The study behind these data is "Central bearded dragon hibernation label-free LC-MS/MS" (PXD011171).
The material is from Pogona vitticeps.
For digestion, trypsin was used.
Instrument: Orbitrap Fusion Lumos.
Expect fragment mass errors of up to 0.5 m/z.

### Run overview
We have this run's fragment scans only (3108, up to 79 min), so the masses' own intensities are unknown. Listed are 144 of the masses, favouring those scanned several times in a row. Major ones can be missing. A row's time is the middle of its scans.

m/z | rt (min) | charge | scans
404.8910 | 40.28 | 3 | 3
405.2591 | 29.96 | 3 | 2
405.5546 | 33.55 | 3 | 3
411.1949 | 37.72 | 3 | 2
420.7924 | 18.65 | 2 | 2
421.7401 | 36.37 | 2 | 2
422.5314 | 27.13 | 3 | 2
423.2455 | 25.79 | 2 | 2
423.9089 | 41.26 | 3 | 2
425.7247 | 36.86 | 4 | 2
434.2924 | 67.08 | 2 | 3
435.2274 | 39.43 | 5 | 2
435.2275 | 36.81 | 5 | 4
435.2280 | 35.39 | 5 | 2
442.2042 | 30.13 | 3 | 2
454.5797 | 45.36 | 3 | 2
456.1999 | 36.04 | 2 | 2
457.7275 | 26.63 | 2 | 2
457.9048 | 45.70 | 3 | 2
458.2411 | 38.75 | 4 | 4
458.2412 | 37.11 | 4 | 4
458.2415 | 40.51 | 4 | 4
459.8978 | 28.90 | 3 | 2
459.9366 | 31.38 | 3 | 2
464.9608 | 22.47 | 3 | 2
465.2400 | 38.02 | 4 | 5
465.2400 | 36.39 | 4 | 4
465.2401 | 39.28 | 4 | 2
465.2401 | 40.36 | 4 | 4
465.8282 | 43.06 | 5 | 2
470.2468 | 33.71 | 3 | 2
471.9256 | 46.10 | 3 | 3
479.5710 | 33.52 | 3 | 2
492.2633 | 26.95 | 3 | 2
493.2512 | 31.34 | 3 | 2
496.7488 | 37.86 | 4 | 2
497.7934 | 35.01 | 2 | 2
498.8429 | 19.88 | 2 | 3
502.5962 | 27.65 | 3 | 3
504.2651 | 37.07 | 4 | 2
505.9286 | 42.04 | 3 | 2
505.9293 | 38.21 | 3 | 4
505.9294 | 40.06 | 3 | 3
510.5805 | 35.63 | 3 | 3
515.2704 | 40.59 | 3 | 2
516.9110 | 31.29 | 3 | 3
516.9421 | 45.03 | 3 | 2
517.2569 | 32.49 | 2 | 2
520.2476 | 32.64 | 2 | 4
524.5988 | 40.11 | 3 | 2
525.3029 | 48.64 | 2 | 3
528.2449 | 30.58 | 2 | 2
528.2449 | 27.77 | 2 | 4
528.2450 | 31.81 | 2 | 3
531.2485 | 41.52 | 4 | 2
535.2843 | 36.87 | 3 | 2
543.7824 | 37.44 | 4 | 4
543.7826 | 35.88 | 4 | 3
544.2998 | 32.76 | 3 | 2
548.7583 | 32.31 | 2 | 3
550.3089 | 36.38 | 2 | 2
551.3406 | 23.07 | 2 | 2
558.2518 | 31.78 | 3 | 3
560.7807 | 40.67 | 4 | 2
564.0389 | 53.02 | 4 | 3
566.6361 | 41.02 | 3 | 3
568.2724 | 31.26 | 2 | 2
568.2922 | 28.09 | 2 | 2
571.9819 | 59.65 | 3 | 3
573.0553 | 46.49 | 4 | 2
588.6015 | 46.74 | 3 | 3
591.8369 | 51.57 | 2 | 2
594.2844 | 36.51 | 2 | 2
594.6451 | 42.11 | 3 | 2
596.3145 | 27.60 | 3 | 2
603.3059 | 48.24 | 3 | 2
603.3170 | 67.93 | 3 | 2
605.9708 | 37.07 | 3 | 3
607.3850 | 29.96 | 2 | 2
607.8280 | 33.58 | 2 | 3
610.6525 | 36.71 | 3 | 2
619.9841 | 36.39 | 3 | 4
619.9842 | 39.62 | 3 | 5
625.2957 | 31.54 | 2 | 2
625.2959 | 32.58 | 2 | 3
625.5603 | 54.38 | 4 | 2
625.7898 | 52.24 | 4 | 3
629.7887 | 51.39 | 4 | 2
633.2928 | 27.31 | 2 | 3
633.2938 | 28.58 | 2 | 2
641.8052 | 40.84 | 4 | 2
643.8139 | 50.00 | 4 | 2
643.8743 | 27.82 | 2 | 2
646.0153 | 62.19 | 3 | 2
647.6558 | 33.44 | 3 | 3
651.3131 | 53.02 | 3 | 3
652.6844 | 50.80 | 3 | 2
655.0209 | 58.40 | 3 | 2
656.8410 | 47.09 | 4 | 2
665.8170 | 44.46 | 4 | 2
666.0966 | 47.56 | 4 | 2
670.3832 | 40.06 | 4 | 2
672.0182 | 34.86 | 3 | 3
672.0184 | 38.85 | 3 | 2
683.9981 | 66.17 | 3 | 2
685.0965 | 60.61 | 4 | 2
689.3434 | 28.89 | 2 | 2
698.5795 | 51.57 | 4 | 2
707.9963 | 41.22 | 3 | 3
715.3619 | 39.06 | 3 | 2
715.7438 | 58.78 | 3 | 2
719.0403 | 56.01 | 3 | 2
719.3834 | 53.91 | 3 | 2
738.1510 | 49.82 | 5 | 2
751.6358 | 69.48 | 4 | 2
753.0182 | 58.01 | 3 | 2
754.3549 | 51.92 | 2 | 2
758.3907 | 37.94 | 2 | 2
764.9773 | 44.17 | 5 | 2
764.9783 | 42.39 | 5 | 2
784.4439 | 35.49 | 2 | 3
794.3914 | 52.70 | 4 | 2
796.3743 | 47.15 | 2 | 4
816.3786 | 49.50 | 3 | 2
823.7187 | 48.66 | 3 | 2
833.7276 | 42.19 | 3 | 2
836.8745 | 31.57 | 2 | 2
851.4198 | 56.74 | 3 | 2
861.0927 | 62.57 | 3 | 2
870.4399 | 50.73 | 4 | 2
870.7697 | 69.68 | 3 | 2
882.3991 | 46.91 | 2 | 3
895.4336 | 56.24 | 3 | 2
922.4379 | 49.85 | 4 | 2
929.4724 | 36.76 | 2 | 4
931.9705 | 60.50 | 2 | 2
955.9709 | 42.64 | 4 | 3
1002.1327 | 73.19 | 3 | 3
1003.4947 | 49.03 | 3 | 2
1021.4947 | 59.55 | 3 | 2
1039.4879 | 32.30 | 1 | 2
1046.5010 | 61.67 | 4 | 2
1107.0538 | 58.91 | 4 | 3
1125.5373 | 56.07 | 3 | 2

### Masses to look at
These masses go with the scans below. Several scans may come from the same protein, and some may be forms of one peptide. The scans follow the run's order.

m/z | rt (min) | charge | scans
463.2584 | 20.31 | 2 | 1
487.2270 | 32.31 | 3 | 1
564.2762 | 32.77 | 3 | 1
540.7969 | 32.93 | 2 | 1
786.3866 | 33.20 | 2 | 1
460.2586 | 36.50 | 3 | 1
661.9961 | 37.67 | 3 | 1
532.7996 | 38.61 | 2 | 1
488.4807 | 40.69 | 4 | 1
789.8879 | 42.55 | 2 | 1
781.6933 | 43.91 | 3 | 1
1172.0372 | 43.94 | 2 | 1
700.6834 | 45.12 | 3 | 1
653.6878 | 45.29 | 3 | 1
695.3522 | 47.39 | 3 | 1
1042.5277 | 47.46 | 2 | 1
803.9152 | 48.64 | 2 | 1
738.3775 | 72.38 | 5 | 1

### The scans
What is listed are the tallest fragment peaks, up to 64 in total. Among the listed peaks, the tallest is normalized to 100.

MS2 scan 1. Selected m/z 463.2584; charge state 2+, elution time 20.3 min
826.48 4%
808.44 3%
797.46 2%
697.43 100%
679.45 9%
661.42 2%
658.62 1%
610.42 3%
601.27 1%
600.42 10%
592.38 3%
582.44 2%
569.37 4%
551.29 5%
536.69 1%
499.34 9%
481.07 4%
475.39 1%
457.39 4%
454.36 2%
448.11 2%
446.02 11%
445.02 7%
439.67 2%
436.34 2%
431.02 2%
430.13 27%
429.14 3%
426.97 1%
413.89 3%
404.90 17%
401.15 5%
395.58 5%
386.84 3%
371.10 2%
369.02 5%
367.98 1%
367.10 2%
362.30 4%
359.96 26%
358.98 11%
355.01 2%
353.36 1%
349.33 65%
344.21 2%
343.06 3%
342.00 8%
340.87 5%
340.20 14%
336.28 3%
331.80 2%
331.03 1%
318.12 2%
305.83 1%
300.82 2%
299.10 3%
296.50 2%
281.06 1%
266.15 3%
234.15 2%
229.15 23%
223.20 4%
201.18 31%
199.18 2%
Marked peaks: 201.18 is a2, 229.15 is b2, 340.20 is y6-H2O 2+, 349.33 is y6 2+, 362.30 is y3, 404.90 is y7-H2O 2+, 413.89 is y7 2+, 454.36 is prec-H2O 2+, 499.34 is y4, 600.42 is y5, 601.27 is y5 isotope, 679.45 is y6-H2O, 697.43 is y6, 808.44 is y7-H2O, 826.48 is y7
Hits:
1) VEPTHKSK 0.99
Protein: Calcium-transporting ATPase (ATP2A1, A0ABM5GSL3)

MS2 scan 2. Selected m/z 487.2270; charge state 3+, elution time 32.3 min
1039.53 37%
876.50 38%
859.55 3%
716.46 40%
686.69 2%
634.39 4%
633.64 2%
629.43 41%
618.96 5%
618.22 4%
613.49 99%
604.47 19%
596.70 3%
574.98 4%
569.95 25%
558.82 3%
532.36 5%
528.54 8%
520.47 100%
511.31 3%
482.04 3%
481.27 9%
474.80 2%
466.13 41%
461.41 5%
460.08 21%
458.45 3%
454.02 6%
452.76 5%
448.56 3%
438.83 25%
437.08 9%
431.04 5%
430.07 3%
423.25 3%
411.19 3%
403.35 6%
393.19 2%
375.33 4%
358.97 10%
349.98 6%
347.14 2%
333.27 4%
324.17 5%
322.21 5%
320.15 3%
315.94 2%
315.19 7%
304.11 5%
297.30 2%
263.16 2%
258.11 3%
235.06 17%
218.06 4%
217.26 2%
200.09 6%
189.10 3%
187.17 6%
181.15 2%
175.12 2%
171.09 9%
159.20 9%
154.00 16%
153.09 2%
Marked peaks: 175.12 is y1, 235.06 is b2, 304.11 is b3-H2O, 322.21 is b3, 333.27 is y3, 358.97 is y7 2+, 438.83 is y8 2+, 461.41 is y4, 481.27 is prec-H2O 3+, 520.47 is y9 2+, 532.36 is y5, 569.95 is y10 2+, 604.47 is y11-H2O 2+, 613.49 is y11 2+, 629.43 is y6, 716.46 is y7, 876.50 is y8, 1039.53 is y9
Hits:
1) SM[Oxidation]SVYC[Carbamidomethyl]SPAKASR 0.99
Protein: Calcium-transporting ATPase (ATP2A1, A0ABM5GSL3)

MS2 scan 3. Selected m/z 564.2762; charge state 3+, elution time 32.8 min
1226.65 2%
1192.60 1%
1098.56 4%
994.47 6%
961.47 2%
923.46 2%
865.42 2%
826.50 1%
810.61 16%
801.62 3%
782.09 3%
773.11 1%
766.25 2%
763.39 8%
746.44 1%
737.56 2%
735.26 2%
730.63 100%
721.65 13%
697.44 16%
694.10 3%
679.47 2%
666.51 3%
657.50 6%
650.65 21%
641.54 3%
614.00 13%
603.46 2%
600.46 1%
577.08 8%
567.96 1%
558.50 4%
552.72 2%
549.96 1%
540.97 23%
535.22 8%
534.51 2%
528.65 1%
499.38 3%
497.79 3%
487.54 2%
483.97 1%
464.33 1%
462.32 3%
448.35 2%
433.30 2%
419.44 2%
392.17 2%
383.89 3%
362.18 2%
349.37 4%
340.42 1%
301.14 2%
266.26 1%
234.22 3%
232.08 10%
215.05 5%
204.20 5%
Against scan 1, this peptide measures about 765.30 Da heavier. Shared peaks include scan 1's y3, y4, y6, y6 2+ and y7. Moved by the same mass: that scan's b2 to 994.47 (b8 here).
Marked peaks: 204.20 is a2, 232.08 is b2, 234.22 is y2, 349.37 is y6 2+, 362.18 is y3, 383.89 is b6 2+, 487.54 is y12 3+, 497.79 is b8 2+, 499.38 is y4, 540.97 is y13 3+, 558.50 is prec-H2O 3+, 577.08 is y10 2+, 641.54 is y11-H2O 2+, 650.65 is y11 2+, 679.47 is y6-H2O, 697.44 is y6, 721.65 is y12-H2O 2+, 730.63 is y12 2+, 801.62 is y13-H2O 2+, 810.61 is y13 2+, 826.50 is y7, 865.42 is b7, 994.47 is b8, 1192.60 is b10
Hits:
1) AC[Carbamidomethyl]C[Carbamidomethyl]FARVEPTHKSK 0.99
Protein: Calcium-transporting ATPase (ATP2A1, A0ABM5GSL3)

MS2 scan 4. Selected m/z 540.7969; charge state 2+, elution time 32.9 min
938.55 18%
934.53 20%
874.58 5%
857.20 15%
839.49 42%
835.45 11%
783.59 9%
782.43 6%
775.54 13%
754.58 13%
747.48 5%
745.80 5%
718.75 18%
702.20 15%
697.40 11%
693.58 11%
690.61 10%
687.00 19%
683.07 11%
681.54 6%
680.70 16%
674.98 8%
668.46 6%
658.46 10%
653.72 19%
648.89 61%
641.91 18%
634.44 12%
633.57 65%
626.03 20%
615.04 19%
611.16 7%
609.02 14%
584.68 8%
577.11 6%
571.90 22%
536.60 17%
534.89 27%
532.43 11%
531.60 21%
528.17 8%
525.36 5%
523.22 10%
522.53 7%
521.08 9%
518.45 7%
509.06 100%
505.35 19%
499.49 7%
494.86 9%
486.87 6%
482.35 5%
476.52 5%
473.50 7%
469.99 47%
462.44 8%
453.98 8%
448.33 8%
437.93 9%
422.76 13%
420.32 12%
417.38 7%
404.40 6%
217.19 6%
Marked peaks: 420.32 is y7 2+, 469.99 is y8 2+, 505.35 is y9 2+, 523.22 is y4-NH3 or b6-H2O, 668.46 is y5, 782.43 is y6, 835.45 is b8, 839.49 is y7, 934.53 is b9, 938.55 is y8
Hits:
1) AAVGNKM[Oxidation]FVK 0.99
Protein: Calcium-transporting ATPase (ATP2A1, A0ABM5GSL3)

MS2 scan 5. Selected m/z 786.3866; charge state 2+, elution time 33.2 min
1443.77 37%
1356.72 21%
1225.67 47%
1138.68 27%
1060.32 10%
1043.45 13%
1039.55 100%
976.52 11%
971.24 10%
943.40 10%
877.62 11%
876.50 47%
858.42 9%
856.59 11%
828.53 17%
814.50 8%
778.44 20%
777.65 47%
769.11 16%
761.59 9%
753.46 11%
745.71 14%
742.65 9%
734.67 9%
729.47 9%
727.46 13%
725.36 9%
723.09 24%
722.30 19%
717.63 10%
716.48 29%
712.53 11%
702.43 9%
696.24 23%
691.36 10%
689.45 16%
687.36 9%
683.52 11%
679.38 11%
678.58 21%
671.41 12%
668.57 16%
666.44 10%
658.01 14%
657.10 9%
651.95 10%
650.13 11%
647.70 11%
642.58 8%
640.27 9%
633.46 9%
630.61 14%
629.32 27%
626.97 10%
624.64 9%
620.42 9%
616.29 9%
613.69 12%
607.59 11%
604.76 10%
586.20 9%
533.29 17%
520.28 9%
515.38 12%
Relative to scan 2, the neutral mass is about 112.10 Da heavier. The peaks in common include scan 2's y6, y7, y8, y9 and y9 2+.
Marked peaks: 515.38 is y5-NH3 or b5-H2O, 520.28 is y9 2+, 533.29 is b5, 629.32 is y6, 716.48 is y7, 717.63 is y7 isotope, 777.65 is prec-H2O 2+, 876.50 is y8, 877.62 is y8 isotope, 943.40 is b8, 1039.55 is y9, 1138.68 is y10, 1225.67 is y11, 1356.72 is y12, 1443.77 is y13
Hits:
1) KSMSVYC[Carbamidomethyl]SPAKASR 0.99
Protein: Calcium-transporting ATPase (ATP2A1, A0ABM5GSL3)

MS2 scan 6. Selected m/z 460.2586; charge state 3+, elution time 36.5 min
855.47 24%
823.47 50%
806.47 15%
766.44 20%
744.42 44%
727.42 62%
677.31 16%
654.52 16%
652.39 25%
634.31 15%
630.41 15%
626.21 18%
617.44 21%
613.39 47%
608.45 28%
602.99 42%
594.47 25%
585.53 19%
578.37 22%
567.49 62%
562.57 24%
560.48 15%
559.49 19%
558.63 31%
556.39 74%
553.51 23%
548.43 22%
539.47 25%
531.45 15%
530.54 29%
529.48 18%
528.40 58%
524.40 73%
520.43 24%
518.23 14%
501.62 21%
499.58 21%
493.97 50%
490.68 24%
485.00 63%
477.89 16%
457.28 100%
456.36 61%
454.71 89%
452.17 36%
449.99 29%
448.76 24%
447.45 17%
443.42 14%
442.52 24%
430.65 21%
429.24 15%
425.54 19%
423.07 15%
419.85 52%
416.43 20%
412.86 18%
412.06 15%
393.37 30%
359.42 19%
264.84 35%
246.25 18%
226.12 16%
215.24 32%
Marked peaks: 246.25 is y2, 393.37 is y3, 429.24 is a5, 457.28 is b5, 493.97 is b10 2+, 524.40 is y4, 556.39 is b6, 567.49 is b11 2+, 613.39 is b7, 652.39 is y5, 654.52 is y12 2+, 727.42 is b8, 766.44 is y6, 823.47 is y7, 855.47 is b9
Hits:
1) ASRAAVGNKMFVK 0.99
Protein: Calcium-transporting ATPase (ATP2A1, A0ABM5GSL3)

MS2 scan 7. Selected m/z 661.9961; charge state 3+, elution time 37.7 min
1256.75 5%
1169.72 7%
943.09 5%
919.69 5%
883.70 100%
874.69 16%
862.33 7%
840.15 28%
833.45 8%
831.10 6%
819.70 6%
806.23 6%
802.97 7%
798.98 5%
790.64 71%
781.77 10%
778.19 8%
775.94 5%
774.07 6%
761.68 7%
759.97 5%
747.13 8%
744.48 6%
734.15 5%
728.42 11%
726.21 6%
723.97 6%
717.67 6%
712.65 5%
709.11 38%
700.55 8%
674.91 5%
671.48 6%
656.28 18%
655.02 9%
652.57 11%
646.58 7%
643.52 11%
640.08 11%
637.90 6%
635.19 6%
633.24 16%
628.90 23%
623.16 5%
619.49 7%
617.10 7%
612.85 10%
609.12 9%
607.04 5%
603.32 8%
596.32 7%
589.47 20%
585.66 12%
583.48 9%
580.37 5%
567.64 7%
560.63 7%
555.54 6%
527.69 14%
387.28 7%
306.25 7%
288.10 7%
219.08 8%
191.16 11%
Marked peaks: 191.16 is a2, 219.08 is b2, 288.10 is b3-H2O, 306.25 is b3, 527.69 is y15 3+ or y11-H2O 2+, 585.66 is y12 2+, 589.47 is y17 3+, 628.90 is y13 2+, 633.24 is y18 3+, 635.19 is b12 2+, 656.28 is prec-H2O 3+, 709.11 is y14 2+, 728.42 is b6, 781.77 is y15-H2O 2+ or y15-NH3 2+, 790.64 is y15 2+, 840.15 is y16 2+, 862.33 is b17 2+, 874.69 is y17-H2O 2+, 883.70 is y17 2+, 919.69 is b18 2+, 1169.72 is y12, 1256.75 is y13
Hits:
1) SMSVYC[Carbamidomethyl]SPAKASRAAVGNK 0.99
Protein: Calcium-transporting ATPase (ATP2A1, A0ABM5GSL3)

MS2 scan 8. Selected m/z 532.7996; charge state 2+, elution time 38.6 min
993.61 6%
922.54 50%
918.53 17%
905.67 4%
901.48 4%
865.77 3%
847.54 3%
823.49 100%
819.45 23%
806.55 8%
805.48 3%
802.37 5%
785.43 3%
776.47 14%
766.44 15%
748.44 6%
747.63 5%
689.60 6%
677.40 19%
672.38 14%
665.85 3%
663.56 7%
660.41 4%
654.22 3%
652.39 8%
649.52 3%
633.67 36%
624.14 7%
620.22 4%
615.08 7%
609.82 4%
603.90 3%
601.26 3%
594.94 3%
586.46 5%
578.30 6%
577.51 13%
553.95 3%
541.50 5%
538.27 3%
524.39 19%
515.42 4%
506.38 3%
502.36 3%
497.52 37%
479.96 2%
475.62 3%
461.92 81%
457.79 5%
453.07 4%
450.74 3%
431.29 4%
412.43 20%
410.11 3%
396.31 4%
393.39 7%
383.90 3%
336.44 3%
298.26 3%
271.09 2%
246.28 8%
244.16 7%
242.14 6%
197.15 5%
Against scan 4, the neutral mass is about 15.99 Da lighter. Shifted by that mass: that scan's b8 to 819.45, b9 to 918.53, y5 to 652.39, y6 to 766.44, y7 to 823.49.
Marked peaks: 242.14 is b3, 246.28 is y2, 393.39 is y3, 396.31 is b5-NH3, 412.43 is y7 2+, 461.92 is y8 2+, 497.52 is y9 2+, 506.38 is y4-H2O, 541.50 is b6, 652.39 is y5, 672.38 is b7, 748.44 is y6-H2O, 766.44 is y6, 802.37 is b8-NH3, 805.48 is y7-H2O, 806.55 is y7-NH3, 819.45 is b8, 823.49 is y7, 901.48 is b9-NH3, 918.53 is b9, 922.54 is y8, 993.61 is y9
Hits:
1) AAVGNKMFVK 0.99
Protein: Calcium-transporting ATPase (ATP2A1, A0ABM5GSL3)

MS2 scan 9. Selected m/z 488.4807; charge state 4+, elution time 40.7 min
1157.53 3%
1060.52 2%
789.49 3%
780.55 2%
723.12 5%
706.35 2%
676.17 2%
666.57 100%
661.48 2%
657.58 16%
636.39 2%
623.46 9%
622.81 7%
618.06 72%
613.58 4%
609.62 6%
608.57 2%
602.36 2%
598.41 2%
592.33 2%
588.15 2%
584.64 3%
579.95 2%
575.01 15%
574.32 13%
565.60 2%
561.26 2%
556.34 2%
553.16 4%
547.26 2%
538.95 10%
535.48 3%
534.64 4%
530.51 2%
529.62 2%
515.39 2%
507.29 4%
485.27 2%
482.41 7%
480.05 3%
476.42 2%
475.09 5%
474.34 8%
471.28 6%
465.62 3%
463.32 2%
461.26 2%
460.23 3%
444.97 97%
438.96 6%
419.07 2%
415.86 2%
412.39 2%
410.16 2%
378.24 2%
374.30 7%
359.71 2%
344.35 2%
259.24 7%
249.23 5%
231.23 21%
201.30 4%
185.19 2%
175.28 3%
Marked peaks: 175.28 is y1, 249.23 is a2, 444.97 is y11 3+, 474.34 is y7 2+, 507.29 is b4, 538.95 is y8 2+, 574.32 is y9 2+, 618.06 is y10 2+, 657.58 is y11-H2O 2+, 666.57 is y11 2+, 723.12 is y12 2+
Hits:
1) EFDDLPSAEQREAC[Carbamidomethyl]KR 0.99
Protein: Calcium-transporting ATPase (ATP2A1, A0ABM5GSL3)

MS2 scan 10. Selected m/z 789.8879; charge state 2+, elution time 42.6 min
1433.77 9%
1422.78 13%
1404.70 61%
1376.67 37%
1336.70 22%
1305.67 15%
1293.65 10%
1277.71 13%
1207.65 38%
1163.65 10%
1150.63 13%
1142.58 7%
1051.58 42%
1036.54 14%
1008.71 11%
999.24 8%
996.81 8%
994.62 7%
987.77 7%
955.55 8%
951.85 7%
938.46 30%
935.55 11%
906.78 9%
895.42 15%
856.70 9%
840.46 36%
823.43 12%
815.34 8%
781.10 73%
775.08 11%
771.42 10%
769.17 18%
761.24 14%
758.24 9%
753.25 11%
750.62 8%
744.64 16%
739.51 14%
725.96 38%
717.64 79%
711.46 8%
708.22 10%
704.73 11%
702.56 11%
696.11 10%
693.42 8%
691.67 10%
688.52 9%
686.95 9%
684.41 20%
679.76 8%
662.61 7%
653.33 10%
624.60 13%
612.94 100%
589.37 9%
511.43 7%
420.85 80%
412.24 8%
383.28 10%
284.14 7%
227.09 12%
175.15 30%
Marked peaks: 175.15 is y1, 412.24 is b5, 511.43 is b6, 612.94 is y10 2+, 653.33 is b12 2+, 684.41 is y5, 711.46 is a8, 725.96 is y12 2+, 739.51 is b8, 781.10 is prec-H2O 2+, 823.43 is y6-NH3, 840.46 is y6, 895.42 is b9, 938.46 is y7-NH3, 955.55 is y7, 1051.58 is y8-NH3, 1142.58 is b11, 1150.63 is y9-NH3, 1207.65 is y10-NH3, 1305.67 is b12, 1336.70 is y11-NH3, 1404.70 is b13, 1433.77 is y12-NH3
Hits:
1) GAPEGVIDRC[Carbamidomethyl]SYVR 0.99
Protein: Calcium-transporting ATPase (ATP2A1, A0ABM5GSL3)

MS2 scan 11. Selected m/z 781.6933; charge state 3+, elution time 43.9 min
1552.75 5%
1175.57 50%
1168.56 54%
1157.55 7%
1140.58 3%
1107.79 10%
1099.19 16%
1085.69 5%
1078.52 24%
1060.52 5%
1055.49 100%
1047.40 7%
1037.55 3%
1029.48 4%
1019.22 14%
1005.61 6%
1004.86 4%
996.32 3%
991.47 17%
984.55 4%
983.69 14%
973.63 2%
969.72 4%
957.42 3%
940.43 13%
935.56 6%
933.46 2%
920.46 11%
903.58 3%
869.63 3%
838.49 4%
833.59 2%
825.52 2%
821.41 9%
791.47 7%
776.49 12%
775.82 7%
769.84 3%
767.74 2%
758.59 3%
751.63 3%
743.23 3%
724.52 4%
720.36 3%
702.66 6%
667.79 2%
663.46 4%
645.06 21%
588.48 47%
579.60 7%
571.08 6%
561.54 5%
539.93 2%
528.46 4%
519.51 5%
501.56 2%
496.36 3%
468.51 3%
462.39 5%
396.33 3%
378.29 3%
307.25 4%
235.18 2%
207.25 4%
Marked peaks: 235.18 is b2, 307.25 is y2, 378.29 is y3, 396.33 is y6 2+, 496.36 is y8 2+, 539.93 is y9 2+, 588.48 is y10 2+, 645.06 is y11 2+, 663.46 is y5, 667.79 is b12-H2O 2+, 791.47 is y6, 825.52 is b7, 833.59 is y14 2+, 920.46 is y7, 940.43 is b8, 983.69 is b17 2+, 991.47 is y8, 1019.22 is b18 2+, 1037.55 is b9-H2O, 1055.49 is b9, 1060.52 is y9-H2O, 1078.52 is y9, 1099.19 is b19 2+, 1157.55 is y10-H2O, 1168.56 is b10, 1175.57 is y10, 1552.75 is b14
Hits:
1) AYTGREFDDLPSAEQREAC[Carbamidomethyl]K 0.99
Protein: Calcium-transporting ATPase (ATP2A1, A0ABM5GSL3)

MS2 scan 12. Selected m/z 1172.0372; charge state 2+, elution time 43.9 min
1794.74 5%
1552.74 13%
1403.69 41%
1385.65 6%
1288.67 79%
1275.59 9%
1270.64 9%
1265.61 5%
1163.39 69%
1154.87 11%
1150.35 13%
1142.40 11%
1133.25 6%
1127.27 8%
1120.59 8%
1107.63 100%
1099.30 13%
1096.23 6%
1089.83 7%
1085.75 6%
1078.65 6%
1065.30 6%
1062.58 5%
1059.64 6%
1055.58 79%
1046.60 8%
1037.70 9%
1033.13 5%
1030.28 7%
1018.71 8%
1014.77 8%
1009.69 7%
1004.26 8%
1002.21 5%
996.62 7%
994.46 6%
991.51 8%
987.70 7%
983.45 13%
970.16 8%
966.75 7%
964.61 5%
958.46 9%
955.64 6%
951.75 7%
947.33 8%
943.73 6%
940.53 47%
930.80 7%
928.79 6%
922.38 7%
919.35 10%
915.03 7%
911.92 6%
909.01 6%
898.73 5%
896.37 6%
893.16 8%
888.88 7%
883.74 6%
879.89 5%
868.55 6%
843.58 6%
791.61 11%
The same neutral mass as scan 11, at another charge and at about the same time. Recurring here: that scan's b8, b9, b14, b17 2+, b19 2+, y6, y8 and y9.
Marked peaks: 791.61 is y6, 919.35 is b16 2+, 922.38 is b8-H2O, 940.53 is b8, 983.45 is b17 2+, 991.51 is y8, 1055.58 is b9, 1078.65 is y9, 1099.30 is b19 2+, 1163.39 is prec-H2O 2+, 1265.61 is b11, 1270.64 is y11-H2O, 1288.67 is y11, 1385.65 is y12-H2O, 1403.69 is y12, 1552.74 is b14
Hits:
1) AYTGREFDDLPSAEQREAC[Carbamidomethyl]K 0.99
Protein: Calcium-transporting ATPase (ATP2A1, A0ABM5GSL3)

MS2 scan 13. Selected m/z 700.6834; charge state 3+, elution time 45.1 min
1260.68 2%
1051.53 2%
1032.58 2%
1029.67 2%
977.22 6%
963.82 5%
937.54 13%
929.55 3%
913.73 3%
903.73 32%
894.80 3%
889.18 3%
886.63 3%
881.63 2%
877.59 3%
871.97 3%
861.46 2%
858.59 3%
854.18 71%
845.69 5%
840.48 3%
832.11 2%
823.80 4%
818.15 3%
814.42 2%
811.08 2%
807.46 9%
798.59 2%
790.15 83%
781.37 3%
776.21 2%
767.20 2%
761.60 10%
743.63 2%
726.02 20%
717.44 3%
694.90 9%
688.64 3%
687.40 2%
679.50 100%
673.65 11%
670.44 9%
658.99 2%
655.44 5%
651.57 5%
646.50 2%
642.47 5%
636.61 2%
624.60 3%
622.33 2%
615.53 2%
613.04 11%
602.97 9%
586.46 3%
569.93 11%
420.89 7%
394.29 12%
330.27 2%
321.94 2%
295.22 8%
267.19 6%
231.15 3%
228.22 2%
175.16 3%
Compared with scan 10, this peptide measures about 521.27 Da heavier. The peaks in common include that scan's y1, y6, y10 2+ and y12 2+. Moved by the same mass: that scan's b6 to 1032.58 (b10 here), b8 to 1260.68 (b12 here).
Marked peaks: 175.16 is y1, 267.19 is a2, 295.22 is b2, 394.29 is b3, 420.89 is y6 2+, 569.93 is y15 3+, 602.97 is y16 3+, 613.04 is y10 2+, 694.90 is prec-H2O 3+, 726.02 is y12 2+, 761.60 is y13 2+, 790.15 is y14 2+, 840.48 is y6, 854.18 is y15 2+, 903.73 is y16 2+, 937.54 is y7-H2O, 977.22 is y17 2+, 1032.58 is b10, 1051.53 is y8-NH3, 1260.68 is b12
Hits:
1) M[Oxidation]FVKGAPEGVIDRC[Carbamidomethyl]SYVR 0.99
Protein: Calcium-transporting ATPase (ATP2A1, A0ABM5GSL3)

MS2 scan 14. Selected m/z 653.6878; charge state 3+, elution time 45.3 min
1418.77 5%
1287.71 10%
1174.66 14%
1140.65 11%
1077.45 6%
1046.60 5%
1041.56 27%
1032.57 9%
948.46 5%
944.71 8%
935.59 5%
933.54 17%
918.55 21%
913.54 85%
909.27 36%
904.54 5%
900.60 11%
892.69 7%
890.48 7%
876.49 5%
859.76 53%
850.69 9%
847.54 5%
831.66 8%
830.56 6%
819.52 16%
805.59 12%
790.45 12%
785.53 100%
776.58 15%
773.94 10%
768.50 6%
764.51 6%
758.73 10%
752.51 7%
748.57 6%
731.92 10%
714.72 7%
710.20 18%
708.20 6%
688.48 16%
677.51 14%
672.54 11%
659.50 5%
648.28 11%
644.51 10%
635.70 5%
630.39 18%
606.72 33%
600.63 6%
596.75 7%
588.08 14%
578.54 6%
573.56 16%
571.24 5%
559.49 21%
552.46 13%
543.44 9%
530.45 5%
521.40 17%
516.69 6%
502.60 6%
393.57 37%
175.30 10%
Against scan 8, this peptide measures about 894.46 Da heavier. Shared peaks include that scan's b7, b8 and b9. Moved by the same mass, divided by the ion's charge: that scan's y2 to 1140.65 (y11 here), y3 to 1287.71 (y12 here), y7 2+ to 859.76 (y16 2+ here), y8 2+ to 909.27 (y17 2+ here), y9 2+ to 944.71 (y18 2+ here).
Marked peaks: 175.30 is y1, 393.57 is y7 2+, 516.69 is y14 3+, 521.40 is y10 2+, 543.44 is b11-H2O 2+, 552.46 is b11 2+, 559.49 is y5, 571.24 is y11 2+, 573.56 is y16 3+, 588.08 is b12 2+, 606.72 is y17 3+, 630.39 is y18 3+, 644.51 is y12 2+, 672.54 is b7, 688.48 is y6, 710.20 is y13 2+, 768.50 is y7-NH3, 773.94 is y14 2+, 785.53 is y7, 819.52 is b8, 850.69 is y16-H2O 2+, 859.76 is y16 2+, 909.27 is y17 2+, 913.54 is y9, 918.55 is b9, 935.59 is y18-H2O 2+, 944.71 is y18 2+, 1041.56 is y10, 1046.60 is b10, 1140.65 is y11, 1174.66 is b12, 1287.71 is y12, 1418.77 is y13
Hits:
1) AAVGNKMFVKGAPEGVIDR 0.99
Protein: Calcium-transporting ATPase (ATP2A1, A0ABM5GSL3)

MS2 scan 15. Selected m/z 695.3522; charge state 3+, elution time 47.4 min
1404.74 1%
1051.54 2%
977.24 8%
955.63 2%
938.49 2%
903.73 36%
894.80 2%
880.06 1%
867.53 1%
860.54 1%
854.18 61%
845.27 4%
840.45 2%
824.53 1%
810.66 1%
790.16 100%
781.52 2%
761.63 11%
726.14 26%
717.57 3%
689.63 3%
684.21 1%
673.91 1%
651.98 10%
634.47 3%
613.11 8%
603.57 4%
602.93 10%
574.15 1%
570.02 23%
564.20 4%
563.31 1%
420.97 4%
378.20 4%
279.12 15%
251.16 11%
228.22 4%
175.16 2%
Relative to scan 13, the neutral mass is about 15.99 Da lighter. Shared peaks include that scan's y12 2+, y13 2+, y14 2+, y15 2+, y15 3+, y16 2+, y16 3+ and y17 2+. Moved by the same mass: that scan's b2 to 279.12, b3 to 378.20.
Marked peaks: 175.16 is y1, 251.16 is a2, 279.12 is b2, 378.20 is b3, 420.97 is y6 2+, 563.31 is b5, 570.02 is y15 3+, 602.93 is y16 3+, 613.11 is y10 2+, 634.47 is b6, 651.98 is y17 3+, 689.63 is prec-H2O 3+, 726.14 is y12 2+, 761.63 is y13 2+, 790.16 is y14 2+, 840.45 is y6, 854.18 is y15 2+, 903.73 is y16 2+, 977.24 is y17 2+
Hits:
1) MFVKGAPEGVIDRC[Carbamidomethyl]SYVR 0.99
Protein: Calcium-transporting ATPase (ATP2A1, A0ABM5GSL3)

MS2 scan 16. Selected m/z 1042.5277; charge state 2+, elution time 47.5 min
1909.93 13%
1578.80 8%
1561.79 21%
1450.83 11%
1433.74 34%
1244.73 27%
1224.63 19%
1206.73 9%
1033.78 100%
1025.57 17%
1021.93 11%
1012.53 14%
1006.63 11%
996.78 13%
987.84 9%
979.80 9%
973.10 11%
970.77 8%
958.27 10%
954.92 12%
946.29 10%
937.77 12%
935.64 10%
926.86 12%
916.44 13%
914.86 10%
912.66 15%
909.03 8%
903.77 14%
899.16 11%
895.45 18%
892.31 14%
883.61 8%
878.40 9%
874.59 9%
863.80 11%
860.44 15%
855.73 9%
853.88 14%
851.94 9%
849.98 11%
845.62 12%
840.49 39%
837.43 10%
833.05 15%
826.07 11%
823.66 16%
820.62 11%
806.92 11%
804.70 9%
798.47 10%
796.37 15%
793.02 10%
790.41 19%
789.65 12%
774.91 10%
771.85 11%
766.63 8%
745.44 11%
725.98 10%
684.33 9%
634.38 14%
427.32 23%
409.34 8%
The same neutral mass as scan 15, in a different charge state and at about the same time. Recurring here: scan 15's b6, y6, y12 2+, y15 2+ and y16 2+.
Marked peaks: 634.38 is b6, 684.33 is y5, 725.98 is y12 2+, 840.49 is y6, 853.88 is y15 2+, 860.44 is b8, 903.77 is y16 2+, 1033.78 is prec-H2O 2+, 1224.63 is y10, 1244.73 is b12, 1433.74 is y12-NH3, 1450.83 is y12, 1561.79 is y14-NH3, 1578.80 is y14, 1909.93 is b17
Hits:
1) MFVKGAPEGVIDRC[Carbamidomethyl]SYVR 0.90
Protein: Calcium-transporting ATPase (ATP2A1, A0ABM5GSL3)

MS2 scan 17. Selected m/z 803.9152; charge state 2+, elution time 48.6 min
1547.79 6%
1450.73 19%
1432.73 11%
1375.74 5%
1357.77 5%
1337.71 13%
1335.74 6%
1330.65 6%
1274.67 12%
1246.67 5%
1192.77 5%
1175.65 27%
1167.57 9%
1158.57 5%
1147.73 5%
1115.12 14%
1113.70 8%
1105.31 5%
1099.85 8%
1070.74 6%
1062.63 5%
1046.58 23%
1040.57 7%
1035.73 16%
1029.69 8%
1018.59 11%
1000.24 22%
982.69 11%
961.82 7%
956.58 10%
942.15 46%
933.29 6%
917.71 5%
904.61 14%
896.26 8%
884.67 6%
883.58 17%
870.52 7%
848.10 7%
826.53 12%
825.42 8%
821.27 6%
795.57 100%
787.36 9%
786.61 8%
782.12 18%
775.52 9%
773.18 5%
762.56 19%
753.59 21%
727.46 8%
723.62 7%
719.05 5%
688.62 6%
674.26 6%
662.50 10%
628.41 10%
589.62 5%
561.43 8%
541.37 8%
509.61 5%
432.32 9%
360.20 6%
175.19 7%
Marked peaks: 175.19 is y1, 432.32 is y4, 561.43 is y5, 775.52 is a7, 787.36 is y7-NH3, 917.71 is b8, 1018.59 is a9, 1046.58 is b9, 1158.57 is b10-NH3, 1167.57 is y10, 1175.65 is b10, 1246.67 is a11, 1274.67 is b11, 1337.71 is y12, 1357.77 is b12-H2O, 1375.74 is b12, 1432.73 is b13, 1450.73 is y13
Hits:
1) RIGIFSENEEVTGR 0.99
Protein: Calcium-transporting ATPase (ATP2A1, A0ABM5GSL3)

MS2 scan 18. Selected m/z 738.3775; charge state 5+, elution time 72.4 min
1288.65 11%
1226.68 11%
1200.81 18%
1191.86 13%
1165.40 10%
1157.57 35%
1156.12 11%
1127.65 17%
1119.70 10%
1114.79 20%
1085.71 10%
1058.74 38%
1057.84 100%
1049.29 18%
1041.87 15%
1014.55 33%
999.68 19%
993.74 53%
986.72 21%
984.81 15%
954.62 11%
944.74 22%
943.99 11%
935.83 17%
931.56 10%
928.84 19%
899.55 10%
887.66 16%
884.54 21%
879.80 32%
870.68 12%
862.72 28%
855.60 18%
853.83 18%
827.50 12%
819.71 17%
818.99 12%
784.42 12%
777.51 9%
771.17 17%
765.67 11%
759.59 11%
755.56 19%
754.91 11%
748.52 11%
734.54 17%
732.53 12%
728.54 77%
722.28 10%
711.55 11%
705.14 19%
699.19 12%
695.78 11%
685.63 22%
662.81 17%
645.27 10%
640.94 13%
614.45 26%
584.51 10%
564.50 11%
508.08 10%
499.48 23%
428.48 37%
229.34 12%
Marked peaks: 229.34 is b2, 428.48 is y4, 499.48 is y5, 564.50 is b5, 614.45 is y6, 728.54 is y7, 818.99 is b14 2+, 827.50 is y8, 862.72 is b15 2+, 884.54 is y9, 984.81 is b17-H2O 2+, 993.74 is b17 2+, 999.68 is y10, 1049.29 is b18-H2O 2+, 1114.79 is b19 2+, 1119.70 is b10, 1157.57 is y12, 1165.40 is b20 2+, 1191.86 is b21-H2O 2+, 1200.81 is b21 2+, 1288.65 is y13
Hits:
1) VEPTHKSKIVEFLQSFDEITAMTGDGVNDAPALK 0.99
Protein: Calcium-transporting ATPase (ATP2A1, A0ABM5GSL3)

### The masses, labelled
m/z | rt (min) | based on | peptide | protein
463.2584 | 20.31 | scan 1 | VEPTHKSK | ATP2A1
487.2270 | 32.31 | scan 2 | SM[Oxidation]SVYC[Carbamidomethyl]SPAKASR | ATP2A1
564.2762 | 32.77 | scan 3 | AC[Carbamidomethyl]C[Carbamidomethyl]FARVEPTHKSK | ATP2A1
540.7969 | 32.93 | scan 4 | AAVGNKM[Oxidation]FVK | ATP2A1
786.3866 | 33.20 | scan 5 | KSMSVYC[Carbamidomethyl]SPAKASR | ATP2A1
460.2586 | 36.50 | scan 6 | ASRAAVGNKMFVK | ATP2A1
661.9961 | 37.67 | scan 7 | SMSVYC[Carbamidomethyl]SPAKASRAAVGNK | ATP2A1
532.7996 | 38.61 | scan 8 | AAVGNKMFVK | ATP2A1
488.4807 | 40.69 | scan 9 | EFDDLPSAEQREAC[Carbamidomethyl]KR | ATP2A1
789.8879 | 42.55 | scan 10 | GAPEGVIDRC[Carbamidomethyl]SYVR | ATP2A1
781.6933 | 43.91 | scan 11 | AYTGREFDDLPSAEQREAC[Carbamidomethyl]K | ATP2A1
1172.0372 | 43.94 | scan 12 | AYTGREFDDLPSAEQREAC[Carbamidomethyl]K | ATP2A1
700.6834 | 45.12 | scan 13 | M[Oxidation]FVKGAPEGVIDRC[Carbamidomethyl]SYVR | ATP2A1
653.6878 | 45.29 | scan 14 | AAVGNKMFVKGAPEGVIDR | ATP2A1
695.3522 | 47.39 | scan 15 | MFVKGAPEGVIDRC[Carbamidomethyl]SYVR | ATP2A1
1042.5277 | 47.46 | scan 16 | MFVKGAPEGVIDRC[Carbamidomethyl]SYVR | ATP2A1
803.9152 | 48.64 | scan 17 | RIGIFSENEEVTGR | ATP2A1
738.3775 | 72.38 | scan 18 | VEPTHKSKIVEFLQSFDEITAMTGDGVNDAPALK | ATP2A1

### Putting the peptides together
- Scans 1, 2, 3, 4, 5, 6, 7, 8, 9, 10, 11, 12, 13, 14, 15, 16, 17 and 18: 14 peptides of Calcium-transporting ATPase (ATP2A1, A0ABM5GSL3). These scans cover residues 492-529 and 638-712 of its 1002 residues.